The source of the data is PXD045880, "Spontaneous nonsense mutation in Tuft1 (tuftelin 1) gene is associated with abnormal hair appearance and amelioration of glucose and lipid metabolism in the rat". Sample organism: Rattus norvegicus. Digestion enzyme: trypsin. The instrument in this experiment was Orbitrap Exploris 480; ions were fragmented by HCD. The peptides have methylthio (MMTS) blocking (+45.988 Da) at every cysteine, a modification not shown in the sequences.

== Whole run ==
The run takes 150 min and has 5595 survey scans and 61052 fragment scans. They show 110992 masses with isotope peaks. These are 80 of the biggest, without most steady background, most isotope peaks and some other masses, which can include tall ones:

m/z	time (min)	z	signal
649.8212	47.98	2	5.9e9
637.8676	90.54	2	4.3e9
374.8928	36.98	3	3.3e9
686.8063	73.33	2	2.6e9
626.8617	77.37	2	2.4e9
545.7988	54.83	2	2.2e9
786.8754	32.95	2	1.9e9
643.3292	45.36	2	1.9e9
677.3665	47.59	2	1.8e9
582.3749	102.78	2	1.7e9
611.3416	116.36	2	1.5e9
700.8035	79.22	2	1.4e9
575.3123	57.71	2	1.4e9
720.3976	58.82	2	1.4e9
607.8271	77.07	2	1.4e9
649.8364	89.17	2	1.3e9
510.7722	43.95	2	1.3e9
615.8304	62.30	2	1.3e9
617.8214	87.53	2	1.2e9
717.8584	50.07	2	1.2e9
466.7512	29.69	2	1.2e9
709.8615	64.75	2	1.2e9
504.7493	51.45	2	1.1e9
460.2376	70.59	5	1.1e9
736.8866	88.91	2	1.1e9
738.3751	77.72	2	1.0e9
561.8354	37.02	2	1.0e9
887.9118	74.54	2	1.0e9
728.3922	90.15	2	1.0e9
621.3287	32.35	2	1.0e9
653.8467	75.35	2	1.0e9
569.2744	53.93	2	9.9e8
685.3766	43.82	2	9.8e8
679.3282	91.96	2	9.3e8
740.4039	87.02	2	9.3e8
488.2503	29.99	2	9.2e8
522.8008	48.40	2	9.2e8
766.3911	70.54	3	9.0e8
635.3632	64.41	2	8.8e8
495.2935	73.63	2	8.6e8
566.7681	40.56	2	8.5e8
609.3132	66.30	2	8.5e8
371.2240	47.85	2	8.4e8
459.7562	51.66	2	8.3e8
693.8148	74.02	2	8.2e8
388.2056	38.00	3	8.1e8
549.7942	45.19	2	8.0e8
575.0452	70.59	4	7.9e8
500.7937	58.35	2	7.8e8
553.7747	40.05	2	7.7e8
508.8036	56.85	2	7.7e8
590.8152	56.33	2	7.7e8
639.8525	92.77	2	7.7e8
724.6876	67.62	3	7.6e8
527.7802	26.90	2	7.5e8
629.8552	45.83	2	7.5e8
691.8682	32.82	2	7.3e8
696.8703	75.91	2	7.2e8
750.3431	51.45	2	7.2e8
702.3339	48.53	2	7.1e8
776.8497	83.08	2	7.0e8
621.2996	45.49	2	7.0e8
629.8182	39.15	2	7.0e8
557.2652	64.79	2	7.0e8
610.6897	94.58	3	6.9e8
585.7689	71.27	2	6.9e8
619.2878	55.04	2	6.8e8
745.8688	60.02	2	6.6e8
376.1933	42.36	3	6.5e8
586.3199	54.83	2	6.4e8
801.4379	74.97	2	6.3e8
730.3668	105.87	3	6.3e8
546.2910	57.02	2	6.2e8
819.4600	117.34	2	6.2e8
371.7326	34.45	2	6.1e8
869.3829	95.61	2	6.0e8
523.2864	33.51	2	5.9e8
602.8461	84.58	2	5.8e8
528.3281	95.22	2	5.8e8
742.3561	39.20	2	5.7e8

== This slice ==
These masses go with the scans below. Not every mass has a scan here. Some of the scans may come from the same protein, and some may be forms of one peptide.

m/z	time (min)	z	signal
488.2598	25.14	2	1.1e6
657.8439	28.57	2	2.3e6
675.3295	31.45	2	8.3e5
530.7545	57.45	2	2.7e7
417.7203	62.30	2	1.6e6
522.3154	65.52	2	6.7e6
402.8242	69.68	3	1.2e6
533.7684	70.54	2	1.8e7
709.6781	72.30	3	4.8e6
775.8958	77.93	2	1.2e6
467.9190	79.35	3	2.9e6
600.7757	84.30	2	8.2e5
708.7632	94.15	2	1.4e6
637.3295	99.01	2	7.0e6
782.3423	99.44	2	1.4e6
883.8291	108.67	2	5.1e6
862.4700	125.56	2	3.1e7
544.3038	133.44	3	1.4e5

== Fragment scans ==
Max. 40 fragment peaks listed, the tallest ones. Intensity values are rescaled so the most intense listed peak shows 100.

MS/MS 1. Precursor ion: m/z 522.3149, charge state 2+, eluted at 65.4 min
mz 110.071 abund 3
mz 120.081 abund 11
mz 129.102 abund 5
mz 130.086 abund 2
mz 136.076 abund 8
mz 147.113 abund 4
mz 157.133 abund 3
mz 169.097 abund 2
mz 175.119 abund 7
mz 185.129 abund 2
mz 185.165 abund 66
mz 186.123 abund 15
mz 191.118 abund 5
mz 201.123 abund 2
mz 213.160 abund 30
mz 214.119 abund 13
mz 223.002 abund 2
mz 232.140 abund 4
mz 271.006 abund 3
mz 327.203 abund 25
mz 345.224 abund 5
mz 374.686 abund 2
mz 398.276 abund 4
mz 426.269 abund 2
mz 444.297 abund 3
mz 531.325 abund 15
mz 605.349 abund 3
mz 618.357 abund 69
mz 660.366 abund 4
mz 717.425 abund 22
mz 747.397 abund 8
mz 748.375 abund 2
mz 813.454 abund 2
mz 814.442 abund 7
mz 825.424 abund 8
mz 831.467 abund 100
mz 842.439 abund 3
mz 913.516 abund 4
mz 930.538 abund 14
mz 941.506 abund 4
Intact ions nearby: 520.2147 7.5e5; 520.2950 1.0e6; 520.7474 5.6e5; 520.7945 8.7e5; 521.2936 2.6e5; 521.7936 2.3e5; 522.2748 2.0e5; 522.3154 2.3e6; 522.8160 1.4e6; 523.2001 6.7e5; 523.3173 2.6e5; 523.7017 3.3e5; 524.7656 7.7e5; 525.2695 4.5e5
Peptide matches:
1) IVNVSSVLGR (99%)
Protein: 17-beta-hydroxysteroid dehydrogenase type 6 (Hsd17b6, O54753)
Peak identities: 831.47 (y8+); 618.36 (y6+); 185.17 (a2+); 213.16 (b2+); 327.20 (b3+); 717.43 (y7+); 186.12 (VN-CO internal); 531.33 (y5+); 930.54 (y9+); 214.12 (VN internal); 175.12 (y1+); 814.44 (y8-NH3+); 345.22 (y3+); 398.28 (a4+); 232.14 (y2+); 913.52 (y9-NH3+); 444.30 (y4+); 426.27 (b4+); 813.45 (y8-H2O+)

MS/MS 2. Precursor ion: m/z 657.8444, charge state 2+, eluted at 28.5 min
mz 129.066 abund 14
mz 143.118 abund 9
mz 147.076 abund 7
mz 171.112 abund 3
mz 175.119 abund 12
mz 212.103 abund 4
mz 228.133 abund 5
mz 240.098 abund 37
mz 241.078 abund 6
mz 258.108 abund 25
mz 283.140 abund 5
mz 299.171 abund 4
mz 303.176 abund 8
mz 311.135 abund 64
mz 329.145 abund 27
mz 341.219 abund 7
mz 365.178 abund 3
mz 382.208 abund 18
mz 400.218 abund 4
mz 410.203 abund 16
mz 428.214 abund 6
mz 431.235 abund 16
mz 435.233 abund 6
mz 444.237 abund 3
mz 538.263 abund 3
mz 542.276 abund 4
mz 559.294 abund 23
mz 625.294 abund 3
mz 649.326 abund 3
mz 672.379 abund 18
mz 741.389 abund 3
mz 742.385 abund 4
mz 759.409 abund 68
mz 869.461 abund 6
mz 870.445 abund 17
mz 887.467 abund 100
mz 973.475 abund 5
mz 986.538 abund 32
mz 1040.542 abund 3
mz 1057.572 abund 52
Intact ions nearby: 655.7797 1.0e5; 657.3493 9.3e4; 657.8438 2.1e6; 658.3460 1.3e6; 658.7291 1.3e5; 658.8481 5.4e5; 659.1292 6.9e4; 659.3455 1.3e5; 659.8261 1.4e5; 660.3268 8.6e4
Peptide matches:
1) EQAVQSLQQQR (99%)
Protein: Early endosome antigen 1 (Eea1, A0A8I6AIN6)
Peak identities: 887.47 (y7+); 759.41 (y6+); 311.14 (b3-H2O+); 1057.57 (y9+); 240.10 (b2-H2O+); 986.54 (y8+); 329.15 (b3+); 258.11 (b2+); 559.29 (y4+); 672.38 (y5+); 870.45 (y7-NH3+); 410.20 (b4-H2O+); 431.24 (y3+); 175.12 (y1+); 143.12 (AV-CO internal); 303.18 (y2+); 428.21 (b4+); 241.08 (b2-NH3+); 869.46 (y7-H2O+); 435.23 (y7-H2O++); 228.13 (VQ internal); 299.17 (QAV internal); 742.39 (y6-NH3+); 400.22 (a4+); 1040.54 (y9-NH3+); 171.11 (AV internal); 538.26 (b5-H2O+); 649.33 (precursor-NH3++); 625.29 (b6-H2O+); 444.24 (y7++)

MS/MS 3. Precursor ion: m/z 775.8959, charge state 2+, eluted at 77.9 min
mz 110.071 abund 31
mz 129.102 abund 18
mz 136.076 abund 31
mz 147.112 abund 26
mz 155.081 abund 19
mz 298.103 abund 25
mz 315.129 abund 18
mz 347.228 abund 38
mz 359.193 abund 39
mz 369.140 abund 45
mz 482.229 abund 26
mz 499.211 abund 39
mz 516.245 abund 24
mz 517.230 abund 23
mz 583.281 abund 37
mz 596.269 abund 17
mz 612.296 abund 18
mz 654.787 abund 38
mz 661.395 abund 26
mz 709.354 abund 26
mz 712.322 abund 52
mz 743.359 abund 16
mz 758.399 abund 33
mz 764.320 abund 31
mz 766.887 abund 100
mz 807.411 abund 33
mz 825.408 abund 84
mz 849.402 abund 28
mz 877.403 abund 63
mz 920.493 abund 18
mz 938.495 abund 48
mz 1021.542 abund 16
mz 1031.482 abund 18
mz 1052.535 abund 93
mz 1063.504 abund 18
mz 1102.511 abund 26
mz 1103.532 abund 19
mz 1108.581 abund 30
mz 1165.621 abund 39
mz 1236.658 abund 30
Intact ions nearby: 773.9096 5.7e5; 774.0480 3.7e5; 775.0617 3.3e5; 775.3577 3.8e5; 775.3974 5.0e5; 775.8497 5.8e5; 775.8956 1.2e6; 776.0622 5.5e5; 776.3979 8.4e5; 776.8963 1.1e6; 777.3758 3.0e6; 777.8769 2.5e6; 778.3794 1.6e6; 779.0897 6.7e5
Peptide matches:
1) QGEALNLLETGYSR (99%)
Protein: Extracellular matrix protein 1 (Ecm1, Q62894)
Peak identities: 766.89 (precursor-H2O++); 1052.54 (y9+); 825.41 (y7+); 712.32 (y6+); 938.50 (y8+); 369.14 (b4-NH3+); 1165.62 (y10+); 583.28 (y5+); 807.41 (y7-H2O+); 136.08 (immonium Y); 1236.66 (y11+); 482.23 (y4+); 709.35 (b7-NH3+); 298.10 (b3-NH3+); 920.49 (y8-H2O+); 315.13 (b3+); 596.27 (b6-NH3+)

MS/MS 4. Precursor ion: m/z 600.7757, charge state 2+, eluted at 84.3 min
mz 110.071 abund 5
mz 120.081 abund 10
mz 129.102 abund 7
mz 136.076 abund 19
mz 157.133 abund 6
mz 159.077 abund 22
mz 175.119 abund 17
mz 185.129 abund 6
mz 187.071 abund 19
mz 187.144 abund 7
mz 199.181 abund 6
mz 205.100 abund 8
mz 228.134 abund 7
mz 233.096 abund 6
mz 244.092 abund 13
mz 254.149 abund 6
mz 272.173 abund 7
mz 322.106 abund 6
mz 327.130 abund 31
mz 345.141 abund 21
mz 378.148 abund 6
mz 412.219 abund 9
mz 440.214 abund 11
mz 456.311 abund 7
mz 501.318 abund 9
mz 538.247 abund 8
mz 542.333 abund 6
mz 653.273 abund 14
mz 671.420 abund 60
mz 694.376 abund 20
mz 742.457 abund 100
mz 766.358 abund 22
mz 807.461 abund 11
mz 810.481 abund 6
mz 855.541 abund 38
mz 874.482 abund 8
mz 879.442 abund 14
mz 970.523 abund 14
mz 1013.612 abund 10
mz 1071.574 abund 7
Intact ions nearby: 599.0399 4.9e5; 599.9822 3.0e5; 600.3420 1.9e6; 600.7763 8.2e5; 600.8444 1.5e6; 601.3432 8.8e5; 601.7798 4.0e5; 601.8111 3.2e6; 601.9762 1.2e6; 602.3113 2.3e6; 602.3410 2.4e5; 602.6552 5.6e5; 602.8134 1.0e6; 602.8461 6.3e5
Peptide matches:
1) SSM[+15.9949]ILDICTR (90%)
Protein: Complement C3 (C3, P01026)
Peak identities: 766.36 (y6+); 175.12 (y1+); 879.44 (y7+); 653.27 (y5+); 538.25 (y4+); 322.11 (b3+)

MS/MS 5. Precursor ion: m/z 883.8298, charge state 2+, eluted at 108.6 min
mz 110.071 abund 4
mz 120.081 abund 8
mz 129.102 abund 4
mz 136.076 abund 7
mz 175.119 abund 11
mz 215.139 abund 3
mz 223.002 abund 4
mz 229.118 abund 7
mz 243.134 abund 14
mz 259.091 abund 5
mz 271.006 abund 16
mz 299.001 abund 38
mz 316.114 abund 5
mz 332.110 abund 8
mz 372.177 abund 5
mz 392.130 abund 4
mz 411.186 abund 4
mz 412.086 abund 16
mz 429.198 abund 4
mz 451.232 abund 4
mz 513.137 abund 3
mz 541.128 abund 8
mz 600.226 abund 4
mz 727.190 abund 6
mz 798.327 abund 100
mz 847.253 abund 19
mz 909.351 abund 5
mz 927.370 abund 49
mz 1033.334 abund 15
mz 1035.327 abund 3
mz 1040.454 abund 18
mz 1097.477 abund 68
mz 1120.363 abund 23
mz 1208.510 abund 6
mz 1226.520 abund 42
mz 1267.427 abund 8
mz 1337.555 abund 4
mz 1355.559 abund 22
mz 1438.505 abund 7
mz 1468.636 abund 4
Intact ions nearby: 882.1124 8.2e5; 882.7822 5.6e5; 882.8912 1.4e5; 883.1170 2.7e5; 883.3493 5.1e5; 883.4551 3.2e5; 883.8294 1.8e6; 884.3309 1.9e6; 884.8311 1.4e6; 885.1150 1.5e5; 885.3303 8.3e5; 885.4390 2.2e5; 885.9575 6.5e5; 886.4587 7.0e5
Peptide matches:
1) CCLEEGLEPTCFER (99%)
Protein: Flavin-containing monooxygenase 1 (Fmo1, P36365)
Peak identities: 798.33 (y6+); 1097.48 (y9+); 927.37 (y7+); 1226.52 (y10+); 299.00 (b2+); 1355.56 (y11+); 1040.45 (y8+); 412.09 (b3+); 271.01 (a2+); 243.13 (LE internal); 175.12 (y1+); 541.13 (b4+); 120.08 (immonium F); 1208.51 (y10-H2O+); 727.19 (b6+); 372.18 (LEE internal); 259.09 (EE internal); 909.35 (y7-H2O+); 316.11 (EEG internal); 1468.64 (y12+); 392.13 (CLE internal); 451.23 (y3+); 1337.56 (y11-H2O+); 600.23 (y4+); 429.20 (LEEG internal); 215.14 (LE-CO internal); 513.14 (a4+)

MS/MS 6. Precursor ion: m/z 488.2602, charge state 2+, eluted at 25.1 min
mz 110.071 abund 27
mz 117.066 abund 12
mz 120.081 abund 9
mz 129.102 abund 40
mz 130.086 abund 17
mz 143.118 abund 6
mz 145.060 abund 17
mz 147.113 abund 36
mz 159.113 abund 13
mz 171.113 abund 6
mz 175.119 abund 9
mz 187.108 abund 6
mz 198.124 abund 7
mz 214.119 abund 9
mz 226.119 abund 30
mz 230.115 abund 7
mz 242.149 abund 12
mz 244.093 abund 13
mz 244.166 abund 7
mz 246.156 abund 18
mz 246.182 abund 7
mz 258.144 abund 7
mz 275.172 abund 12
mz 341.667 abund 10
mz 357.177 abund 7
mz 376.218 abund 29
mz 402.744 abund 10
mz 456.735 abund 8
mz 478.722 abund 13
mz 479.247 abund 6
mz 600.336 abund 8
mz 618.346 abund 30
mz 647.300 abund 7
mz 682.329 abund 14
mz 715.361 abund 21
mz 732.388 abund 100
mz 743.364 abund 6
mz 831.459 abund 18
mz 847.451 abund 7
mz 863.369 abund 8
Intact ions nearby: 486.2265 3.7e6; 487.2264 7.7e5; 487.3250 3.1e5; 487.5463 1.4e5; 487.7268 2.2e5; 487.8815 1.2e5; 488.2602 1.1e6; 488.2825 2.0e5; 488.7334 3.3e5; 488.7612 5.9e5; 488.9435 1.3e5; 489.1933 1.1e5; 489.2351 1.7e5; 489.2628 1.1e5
Peptide matches:
1) GSVNELTQK (99%)
Protein: Early endosome antigen 1 (Eea1, A0A8I6AIN6)
Peak identities: 732.39 (y6+); 129.10 (y1-H2O+); 147.11 (y1+); 618.35 (y5+); 226.12 (b3-H2O+); 376.22 (y3+); 715.36 (y6-NH3+); 831.46 (y7+); 145.06 (b2+); 130.09 (y1-NH3+); 159.11 (SV-CO internal); 244.09 (NE internal); 117.07 (a2+); 275.17 (y2+); 214.12 (VN internal); 600.34 (y5-H2O+); 258.14 (y2-NH3+); 230.12 (TQ internal); 357.18 (NEL internal); 187.11 (SV internal)

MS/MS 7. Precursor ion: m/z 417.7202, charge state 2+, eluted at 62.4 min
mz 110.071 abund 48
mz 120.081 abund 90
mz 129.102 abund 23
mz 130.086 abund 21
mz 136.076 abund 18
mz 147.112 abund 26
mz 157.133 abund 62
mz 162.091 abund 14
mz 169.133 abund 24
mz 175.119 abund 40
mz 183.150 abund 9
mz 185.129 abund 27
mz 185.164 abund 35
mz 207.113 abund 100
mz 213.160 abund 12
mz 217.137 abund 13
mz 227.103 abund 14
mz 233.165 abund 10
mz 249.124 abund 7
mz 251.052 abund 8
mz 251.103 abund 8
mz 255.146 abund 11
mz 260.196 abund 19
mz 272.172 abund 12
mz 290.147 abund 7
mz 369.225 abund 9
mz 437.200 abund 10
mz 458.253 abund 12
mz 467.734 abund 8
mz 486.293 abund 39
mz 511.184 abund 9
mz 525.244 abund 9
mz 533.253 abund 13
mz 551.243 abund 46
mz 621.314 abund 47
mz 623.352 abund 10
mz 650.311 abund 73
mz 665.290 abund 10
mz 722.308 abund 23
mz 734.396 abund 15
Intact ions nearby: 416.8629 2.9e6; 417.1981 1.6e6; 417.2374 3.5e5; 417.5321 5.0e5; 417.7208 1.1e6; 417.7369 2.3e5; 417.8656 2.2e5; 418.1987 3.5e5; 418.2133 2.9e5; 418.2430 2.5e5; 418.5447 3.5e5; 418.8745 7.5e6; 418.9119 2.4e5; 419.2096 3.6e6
Peptide matches:
1) ALVNCLR (95%)
Protein: Carboxylic ester hydrolase (rCG_51587, A6IYL6)
Peak identities: 650.31 (y5+); 157.13 (a2+); 551.24 (y4+); 175.12 (y1+); 185.13 (b2+); 437.20 (y3+)

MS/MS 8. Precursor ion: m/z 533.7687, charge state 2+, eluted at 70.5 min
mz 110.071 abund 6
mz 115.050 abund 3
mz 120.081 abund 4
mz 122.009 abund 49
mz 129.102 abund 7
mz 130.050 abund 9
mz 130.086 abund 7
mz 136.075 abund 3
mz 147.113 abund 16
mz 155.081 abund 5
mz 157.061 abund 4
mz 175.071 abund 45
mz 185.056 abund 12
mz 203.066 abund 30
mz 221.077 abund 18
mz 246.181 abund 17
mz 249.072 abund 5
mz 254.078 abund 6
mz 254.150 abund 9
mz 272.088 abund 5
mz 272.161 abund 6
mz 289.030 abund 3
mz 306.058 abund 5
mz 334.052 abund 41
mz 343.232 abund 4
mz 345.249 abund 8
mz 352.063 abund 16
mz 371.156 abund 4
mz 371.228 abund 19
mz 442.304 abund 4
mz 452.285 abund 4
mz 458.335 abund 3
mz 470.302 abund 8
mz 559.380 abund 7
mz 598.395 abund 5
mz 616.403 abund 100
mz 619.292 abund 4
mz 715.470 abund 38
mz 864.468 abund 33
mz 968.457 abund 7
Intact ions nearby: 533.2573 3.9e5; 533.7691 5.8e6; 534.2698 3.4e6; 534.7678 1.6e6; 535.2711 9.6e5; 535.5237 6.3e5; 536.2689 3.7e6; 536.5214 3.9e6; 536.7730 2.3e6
Peptide matches:
1) DSCVGTLVVK (99%)
Protein: Complement C3 (C3, P01026)
Peak identities: 616.40 (y6+); 175.07 (a2+); 334.05 (b3-H2O+); 715.47 (y7+); 864.47 (y8+); 203.07 (b2+); 371.23 (VGTL internal); 221.08 (CV-CO internal); 246.18 (y2+); 352.06 (b3+); 147.11 (y1+); 185.06 (b2-H2O+); 254.15 (GTL-H2O internal); 345.25 (y3+); 130.09 (y1-NH3+); 559.38 (y5+); 129.10 (y1-H2O+); 272.16 (GTL internal); 598.40 (y6-H2O+); 249.07 (CV internal); 458.34 (y4+)

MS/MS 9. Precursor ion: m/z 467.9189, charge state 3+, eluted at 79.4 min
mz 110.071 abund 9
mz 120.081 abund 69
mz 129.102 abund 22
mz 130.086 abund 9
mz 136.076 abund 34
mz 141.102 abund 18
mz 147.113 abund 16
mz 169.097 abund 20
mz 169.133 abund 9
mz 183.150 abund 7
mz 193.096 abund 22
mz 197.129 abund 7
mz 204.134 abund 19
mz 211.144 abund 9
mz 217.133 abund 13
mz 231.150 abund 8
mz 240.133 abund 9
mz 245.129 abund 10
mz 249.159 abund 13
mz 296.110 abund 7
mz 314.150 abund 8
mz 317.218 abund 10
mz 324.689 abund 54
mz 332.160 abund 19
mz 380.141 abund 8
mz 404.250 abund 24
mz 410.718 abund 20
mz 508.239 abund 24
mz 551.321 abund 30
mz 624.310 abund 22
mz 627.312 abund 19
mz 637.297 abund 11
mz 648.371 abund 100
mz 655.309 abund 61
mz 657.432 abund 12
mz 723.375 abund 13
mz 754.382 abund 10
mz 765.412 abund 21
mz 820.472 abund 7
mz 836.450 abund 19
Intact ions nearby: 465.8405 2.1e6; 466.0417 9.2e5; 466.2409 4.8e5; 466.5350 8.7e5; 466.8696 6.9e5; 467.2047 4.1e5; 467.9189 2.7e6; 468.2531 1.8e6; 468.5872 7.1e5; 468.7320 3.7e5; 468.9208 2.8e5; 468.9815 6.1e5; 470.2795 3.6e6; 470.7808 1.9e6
Peptide matches:
1) KTDYFVPFSLGK (99%)
Protein: Cytochrome P450 2C23 (Cyp2c23, P24470)
Peak identities: 648.37 (y6+); 120.08 (immonium F); 655.31 (b5+); 324.69 (y6++); 136.08 (immonium Y); 551.32 (y5+); 508.24 (b4+); 404.25 (y4+); 129.10 (y1-H2O+); 204.13 (y2+); 332.16 (PFS internal); 627.31 (a5+); 147.11 (y1+); 217.13 (PF-CO internal); 637.30 (b5-H2O+); 754.38 (b6+); 245.13 (PF internal); 317.22 (y3+); 169.13 (VP-CO internal); 130.09 (y1-NH3+); 314.15 (PFS-H2O internal); 197.13 (VP internal)

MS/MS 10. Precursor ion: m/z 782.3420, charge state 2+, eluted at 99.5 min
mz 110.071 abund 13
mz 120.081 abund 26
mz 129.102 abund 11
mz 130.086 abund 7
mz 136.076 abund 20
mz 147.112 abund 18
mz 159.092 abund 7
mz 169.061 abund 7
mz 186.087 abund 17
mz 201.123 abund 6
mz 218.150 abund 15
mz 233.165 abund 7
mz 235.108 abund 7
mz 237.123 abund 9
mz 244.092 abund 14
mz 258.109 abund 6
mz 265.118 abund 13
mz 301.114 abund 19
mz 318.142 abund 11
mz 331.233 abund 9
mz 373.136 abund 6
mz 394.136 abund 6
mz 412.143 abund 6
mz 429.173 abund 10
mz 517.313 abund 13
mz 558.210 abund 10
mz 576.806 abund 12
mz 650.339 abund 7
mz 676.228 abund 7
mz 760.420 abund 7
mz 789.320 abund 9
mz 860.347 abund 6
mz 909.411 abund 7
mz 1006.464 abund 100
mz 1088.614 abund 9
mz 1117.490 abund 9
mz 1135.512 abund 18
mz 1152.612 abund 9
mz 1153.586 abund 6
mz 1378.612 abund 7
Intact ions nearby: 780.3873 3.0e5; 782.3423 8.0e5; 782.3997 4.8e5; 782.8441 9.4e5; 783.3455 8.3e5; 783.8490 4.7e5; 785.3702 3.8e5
Peptide matches:
1) ANDQEPCGWWLAK (99%)
Protein: RNA-binding protein FXR1 (Fxr1, Q5XI81)
Peak identities: 1006.46 (y8+); 301.11 (b3+); 1135.51 (y9+); 147.11 (y1+); 186.09 (b2+); 218.15 (y2+); 244.09 (DQ internal); 517.31 (y4+); 129.10 (y1-H2O+); 558.21 (b5+); 429.17 (b4+); 331.23 (y3+); 1117.49 (y9-H2O+); 789.32 (PCGWWL internal); 130.09 (y1-NH3+); 169.06 (b2-NH3+); 760.42 (y6+); 909.41 (y7+); 159.09 (immonium W); 412.14 (b4-NH3+); 201.12 (y2-NH3+); 258.11 (QE internal); 373.14 (DQE internal)

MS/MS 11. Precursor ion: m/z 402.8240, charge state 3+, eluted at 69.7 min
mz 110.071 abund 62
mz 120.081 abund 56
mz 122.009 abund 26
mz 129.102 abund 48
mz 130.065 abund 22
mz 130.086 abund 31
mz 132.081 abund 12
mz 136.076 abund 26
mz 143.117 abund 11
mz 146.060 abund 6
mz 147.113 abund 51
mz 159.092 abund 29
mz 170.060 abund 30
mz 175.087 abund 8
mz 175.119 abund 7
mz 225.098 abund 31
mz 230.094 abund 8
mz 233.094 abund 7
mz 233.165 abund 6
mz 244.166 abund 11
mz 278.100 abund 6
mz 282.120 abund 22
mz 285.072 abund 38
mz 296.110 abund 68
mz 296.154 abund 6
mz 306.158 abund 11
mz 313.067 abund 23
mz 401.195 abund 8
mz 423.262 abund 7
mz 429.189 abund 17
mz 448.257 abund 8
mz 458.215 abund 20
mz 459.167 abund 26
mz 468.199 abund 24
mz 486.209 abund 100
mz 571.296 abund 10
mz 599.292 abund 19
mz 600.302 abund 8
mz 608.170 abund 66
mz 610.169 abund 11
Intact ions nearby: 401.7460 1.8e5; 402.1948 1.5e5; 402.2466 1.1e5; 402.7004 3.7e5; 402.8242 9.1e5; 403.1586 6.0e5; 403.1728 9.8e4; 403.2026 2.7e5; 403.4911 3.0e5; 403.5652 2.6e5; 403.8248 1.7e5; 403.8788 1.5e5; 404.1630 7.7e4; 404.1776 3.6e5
Peptide matches:
1) HSGFGLCYCK (99%)
Protein: Flavin-containing monooxygenase 1 (Fmo1, P36365)
Peak identities: 486.21 (b5+); 296.11 (y2+); 608.17 (y4+); 110.07 (immonium H); 120.08 (immonium F); 147.11 (y1+); 129.10 (y1-H2O+); 285.07 (CY-CO internal); 130.09 (y1-NH3+); 225.10 (b2+); 136.08 (immonium Y); 468.20 (b5-H2O+); 313.07 (CY internal); 282.12 (b3+); 458.22 (a5+); 599.29 (b6+); 429.19 (b4+); 571.30 (a6+); 401.20 (a4+); 278.10 (y2-H2O+)

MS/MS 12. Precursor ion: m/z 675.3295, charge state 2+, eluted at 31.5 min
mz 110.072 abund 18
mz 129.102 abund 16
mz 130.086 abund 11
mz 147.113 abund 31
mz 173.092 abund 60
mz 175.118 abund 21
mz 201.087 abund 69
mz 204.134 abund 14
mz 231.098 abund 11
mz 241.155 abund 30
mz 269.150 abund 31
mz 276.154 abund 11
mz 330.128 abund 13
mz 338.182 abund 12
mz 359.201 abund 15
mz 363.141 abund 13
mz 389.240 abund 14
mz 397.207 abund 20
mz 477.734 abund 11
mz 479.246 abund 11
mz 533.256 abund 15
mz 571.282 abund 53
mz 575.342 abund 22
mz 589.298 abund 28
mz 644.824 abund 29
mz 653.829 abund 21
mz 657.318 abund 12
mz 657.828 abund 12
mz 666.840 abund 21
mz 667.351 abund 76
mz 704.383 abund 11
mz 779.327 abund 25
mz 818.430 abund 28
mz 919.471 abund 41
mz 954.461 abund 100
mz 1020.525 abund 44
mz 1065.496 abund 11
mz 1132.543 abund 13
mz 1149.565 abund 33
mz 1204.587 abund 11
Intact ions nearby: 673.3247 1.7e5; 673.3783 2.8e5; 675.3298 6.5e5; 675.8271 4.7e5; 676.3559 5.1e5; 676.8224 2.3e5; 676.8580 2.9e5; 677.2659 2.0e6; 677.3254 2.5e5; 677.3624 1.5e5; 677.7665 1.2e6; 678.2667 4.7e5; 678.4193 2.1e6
Peptide matches:
1) AEETTNESVLEK (99%)
Protein: Nuclear autoantigenic sperm protein (Nasp, Q66HD3)
Peak identities: 201.09 (b2+); 173.09 (a2+); 1020.53 (y9+); 919.47 (y8+); 1149.57 (y10+); 147.11 (y1+); 818.43 (y7+); 575.34 (y5+); 129.10 (y1-H2O+); 389.24 (y3+); 330.13 (b3+); 1132.54 (y10-NH3+); 704.38 (y6+); 130.09 (y1-NH3+); 276.15 (y2+)

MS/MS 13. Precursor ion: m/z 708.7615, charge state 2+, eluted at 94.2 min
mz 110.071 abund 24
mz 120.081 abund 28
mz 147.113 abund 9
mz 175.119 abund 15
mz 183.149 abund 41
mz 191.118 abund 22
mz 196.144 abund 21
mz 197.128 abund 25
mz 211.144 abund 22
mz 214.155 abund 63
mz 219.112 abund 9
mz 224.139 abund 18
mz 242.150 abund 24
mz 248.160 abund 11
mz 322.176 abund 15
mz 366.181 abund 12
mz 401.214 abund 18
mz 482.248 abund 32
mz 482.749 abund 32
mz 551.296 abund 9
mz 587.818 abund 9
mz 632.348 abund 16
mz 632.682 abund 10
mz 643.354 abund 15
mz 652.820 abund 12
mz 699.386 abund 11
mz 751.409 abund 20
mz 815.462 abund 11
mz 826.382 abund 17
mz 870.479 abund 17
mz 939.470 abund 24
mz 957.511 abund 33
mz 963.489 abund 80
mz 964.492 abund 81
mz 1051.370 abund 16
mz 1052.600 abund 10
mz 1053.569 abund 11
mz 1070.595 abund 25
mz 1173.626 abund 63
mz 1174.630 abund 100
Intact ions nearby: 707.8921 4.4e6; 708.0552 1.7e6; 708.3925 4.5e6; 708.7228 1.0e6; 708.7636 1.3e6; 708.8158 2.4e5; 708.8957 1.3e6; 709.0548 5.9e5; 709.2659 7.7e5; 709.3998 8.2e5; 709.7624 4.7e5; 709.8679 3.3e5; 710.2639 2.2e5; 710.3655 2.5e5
Peptide matches:
1) AFM[+15.9949]DCCNYITK (90%)
Protein: Complement C3 (C3, P01026)
Peak identities: 120.08 (immonium F); 191.12 (a2+); 1051.37 (y8+); 248.16 (y2+); 147.11 (y1+); 219.11 (b2+)

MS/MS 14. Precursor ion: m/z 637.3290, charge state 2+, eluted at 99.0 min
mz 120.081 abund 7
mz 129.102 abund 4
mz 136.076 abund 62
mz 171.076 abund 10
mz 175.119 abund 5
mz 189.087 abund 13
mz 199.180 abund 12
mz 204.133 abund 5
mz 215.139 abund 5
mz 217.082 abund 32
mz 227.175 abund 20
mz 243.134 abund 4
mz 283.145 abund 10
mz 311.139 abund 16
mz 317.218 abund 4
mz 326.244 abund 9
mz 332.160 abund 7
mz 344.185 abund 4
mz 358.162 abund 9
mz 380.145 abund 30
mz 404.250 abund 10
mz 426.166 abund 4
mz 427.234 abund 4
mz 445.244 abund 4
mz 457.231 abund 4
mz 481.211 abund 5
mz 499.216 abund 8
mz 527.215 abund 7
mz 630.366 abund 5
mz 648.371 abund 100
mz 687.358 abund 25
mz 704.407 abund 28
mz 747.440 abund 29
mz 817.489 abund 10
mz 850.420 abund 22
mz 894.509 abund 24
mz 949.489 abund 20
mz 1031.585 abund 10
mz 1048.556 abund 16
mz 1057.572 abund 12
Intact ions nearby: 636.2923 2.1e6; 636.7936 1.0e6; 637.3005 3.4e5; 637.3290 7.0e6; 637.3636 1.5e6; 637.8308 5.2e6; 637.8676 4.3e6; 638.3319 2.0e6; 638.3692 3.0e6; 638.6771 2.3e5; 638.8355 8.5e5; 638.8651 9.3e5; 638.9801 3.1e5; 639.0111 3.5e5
Relative to scan 9, this peptide measures about 128.09 Da lighter. Recurring here: scan 9's y2+, y3+, y4+ and y6+. Moved by the same mass: that scan's b4+ to 380.15 (b3+ here), b5+ to 527.22 (b4+ here).
Peptide matches:
1) TDYFVPFSLGK (99%)
Protein: Cytochrome P450 2C23 (Cyp2c23, P24470)
Peak identities: 648.37 (y6+); 136.08 (immonium Y); 217.08 (b2+); 380.15 (b3+); 747.44 (y7+); 894.51 (y8+); 311.14 (YF internal); 189.09 (a2+); 1057.57 (y9+); 404.25 (y4+); 283.15 (YF-CO internal); 499.22 (a4+); 120.08 (immonium F); 332.16 (PFS internal); 527.22 (b4+); 204.13 (y2+); 630.37 (y6-H2O+); 317.22 (y3+); 426.17 (DYF internal); 445.24 (PFSL internal); 129.10 (y1-H2O+)
Likely co-fragmented peptide: LLVVYPWTQR, 2+, precursor 637.87. Ions: 175.12 (y1+); 227.18 (b2+); 326.24 (b3+); 687.36 (y5+); 850.42 (y6+); 949.49 (y7+); 1048.56 (y8+)

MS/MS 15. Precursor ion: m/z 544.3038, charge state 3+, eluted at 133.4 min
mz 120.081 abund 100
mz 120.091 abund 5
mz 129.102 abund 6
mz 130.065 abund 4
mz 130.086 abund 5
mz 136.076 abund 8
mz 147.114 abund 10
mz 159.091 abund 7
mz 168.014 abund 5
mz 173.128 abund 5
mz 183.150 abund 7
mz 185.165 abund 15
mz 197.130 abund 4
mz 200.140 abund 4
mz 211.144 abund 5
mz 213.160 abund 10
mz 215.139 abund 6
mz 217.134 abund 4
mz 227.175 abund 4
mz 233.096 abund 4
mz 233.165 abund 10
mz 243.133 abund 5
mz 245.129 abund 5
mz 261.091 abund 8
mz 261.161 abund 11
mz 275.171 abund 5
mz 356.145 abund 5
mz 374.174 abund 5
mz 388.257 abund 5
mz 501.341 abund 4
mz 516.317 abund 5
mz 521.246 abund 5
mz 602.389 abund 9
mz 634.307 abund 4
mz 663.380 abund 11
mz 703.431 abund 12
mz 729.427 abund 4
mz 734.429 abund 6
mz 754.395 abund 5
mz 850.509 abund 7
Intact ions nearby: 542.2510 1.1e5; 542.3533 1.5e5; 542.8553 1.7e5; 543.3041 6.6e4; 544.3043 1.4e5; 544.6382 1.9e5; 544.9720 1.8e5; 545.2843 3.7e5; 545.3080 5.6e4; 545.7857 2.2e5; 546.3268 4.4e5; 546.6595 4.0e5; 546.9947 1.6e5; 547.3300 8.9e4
Peptide matches:
1) MELFLFFTTLLQK (99%)
Protein: Cytochrome P450 2C23 (Cyp2c23, P24470)
Peak identities: 120.08 (immonium F); 703.43 (y6+); 261.16 (LF internal); 147.11 (y1+); 233.17 (LF-CO internal); 602.39 (y5+); 261.09 (b2+); 850.51 (y7+); 129.10 (y1-H2O+); 215.14 (TL internal); 521.25 (b4+); 130.09 (y1-NH3+); 374.17 (b3+); 243.13 (EL internal); 275.17 (y2+); 388.26 (y3+); 227.18 (LL internal); 501.34 (y4+); 197.13 (TL-H2O internal); 233.10 (a2+)

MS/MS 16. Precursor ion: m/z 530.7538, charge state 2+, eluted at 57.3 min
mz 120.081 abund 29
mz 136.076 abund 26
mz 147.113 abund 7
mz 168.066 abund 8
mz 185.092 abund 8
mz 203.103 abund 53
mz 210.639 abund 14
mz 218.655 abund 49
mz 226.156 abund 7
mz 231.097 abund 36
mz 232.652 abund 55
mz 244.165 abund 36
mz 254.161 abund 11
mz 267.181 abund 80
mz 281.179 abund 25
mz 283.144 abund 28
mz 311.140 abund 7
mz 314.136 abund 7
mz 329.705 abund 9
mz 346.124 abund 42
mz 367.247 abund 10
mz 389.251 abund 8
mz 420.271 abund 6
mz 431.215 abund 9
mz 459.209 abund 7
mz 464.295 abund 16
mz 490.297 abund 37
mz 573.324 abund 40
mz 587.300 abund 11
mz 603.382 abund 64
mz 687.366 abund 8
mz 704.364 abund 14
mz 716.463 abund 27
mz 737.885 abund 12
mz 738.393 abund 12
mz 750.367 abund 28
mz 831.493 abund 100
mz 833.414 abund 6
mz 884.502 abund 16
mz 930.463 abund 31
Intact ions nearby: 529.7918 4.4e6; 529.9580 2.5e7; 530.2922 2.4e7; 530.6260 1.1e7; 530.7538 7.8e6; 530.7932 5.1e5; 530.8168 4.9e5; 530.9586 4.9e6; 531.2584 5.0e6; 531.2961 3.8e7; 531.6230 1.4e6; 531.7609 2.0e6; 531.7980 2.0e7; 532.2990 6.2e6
Peptide matches:
1) FYYIDDPK (95%)
Protein: a variant or close relative of Complement C3 (C3, P01026)
Peak identities: 244.17 (y2+); 120.08 (immonium F); 283.14 (a2+); 750.37 (y6+); 136.08 (immonium Y); 587.30 (y5+); 147.11 (y1+); 311.14 (b2+); 226.16 (y2-H2O+)
Likely co-fragmented peptide: LPRPPPPEMPESLK, 3+, precursor 529.96. Ions: 367.25 (b3+); 464.30 (b4+); 573.32 (y5+); 704.36 (y6+); 884.50 (b8+); 930.46 (y8+)

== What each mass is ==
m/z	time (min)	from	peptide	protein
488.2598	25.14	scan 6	GSVNELTQK	Eea1
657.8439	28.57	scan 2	EQAVQSLQQQR	Eea1
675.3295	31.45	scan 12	AEETTNESVLEK	Nasp
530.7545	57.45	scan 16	FYYIDDPK	a variant or close relative of C3
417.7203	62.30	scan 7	ALVNCLR	Carboxylic ester hydrolase (A6IYL6)
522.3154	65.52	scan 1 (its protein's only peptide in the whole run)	IVNVSSVLGR	Hsd17b6 (rests on one peptide)
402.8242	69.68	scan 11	HSGFGLCYCK	Fmo1
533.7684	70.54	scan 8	DSCVGTLVVK	C3
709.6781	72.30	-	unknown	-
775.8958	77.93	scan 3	QGEALNLLETGYSR	Ecm1
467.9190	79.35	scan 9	KTDYFVPFSLGK	Cyp2c23
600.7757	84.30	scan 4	SSM[+15.9949]ILDICTR	C3
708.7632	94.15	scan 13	AFM[+15.9949]DCCNYITK	C3
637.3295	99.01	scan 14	TDYFVPFSLGK	Cyp2c23
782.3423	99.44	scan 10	ANDQEPCGWWLAK	Fxr1
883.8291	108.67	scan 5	CCLEEGLEPTCFER	Fmo1
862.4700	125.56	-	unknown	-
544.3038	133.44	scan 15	MELFLFFTTLLQK	Cyp2c23

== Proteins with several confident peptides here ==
- Scans 2 and 6: 2 peptides of Early endosome antigen 1 (Eea1, A0A8I6AIN6). These scans cover residues 442-450 and 894-904 of its 1558 residues.
- Scans 4, 8, 13 and 16: 4 peptides of Complement C3 (C3, P01026) or of its close relatives.
- Scans 5 and 11: 2 peptides of Flavin-containing monooxygenase 1 (Fmo1, P36365). These scans cover residues 20-33 and 417-426 of its 532 residues.
- Scans 9, 14 and 15: 3 peptides of Cytochrome P450 2C23 (Cyp2c23, P24470). These scans cover residues 425-436 and 447-459 of its 494 residues.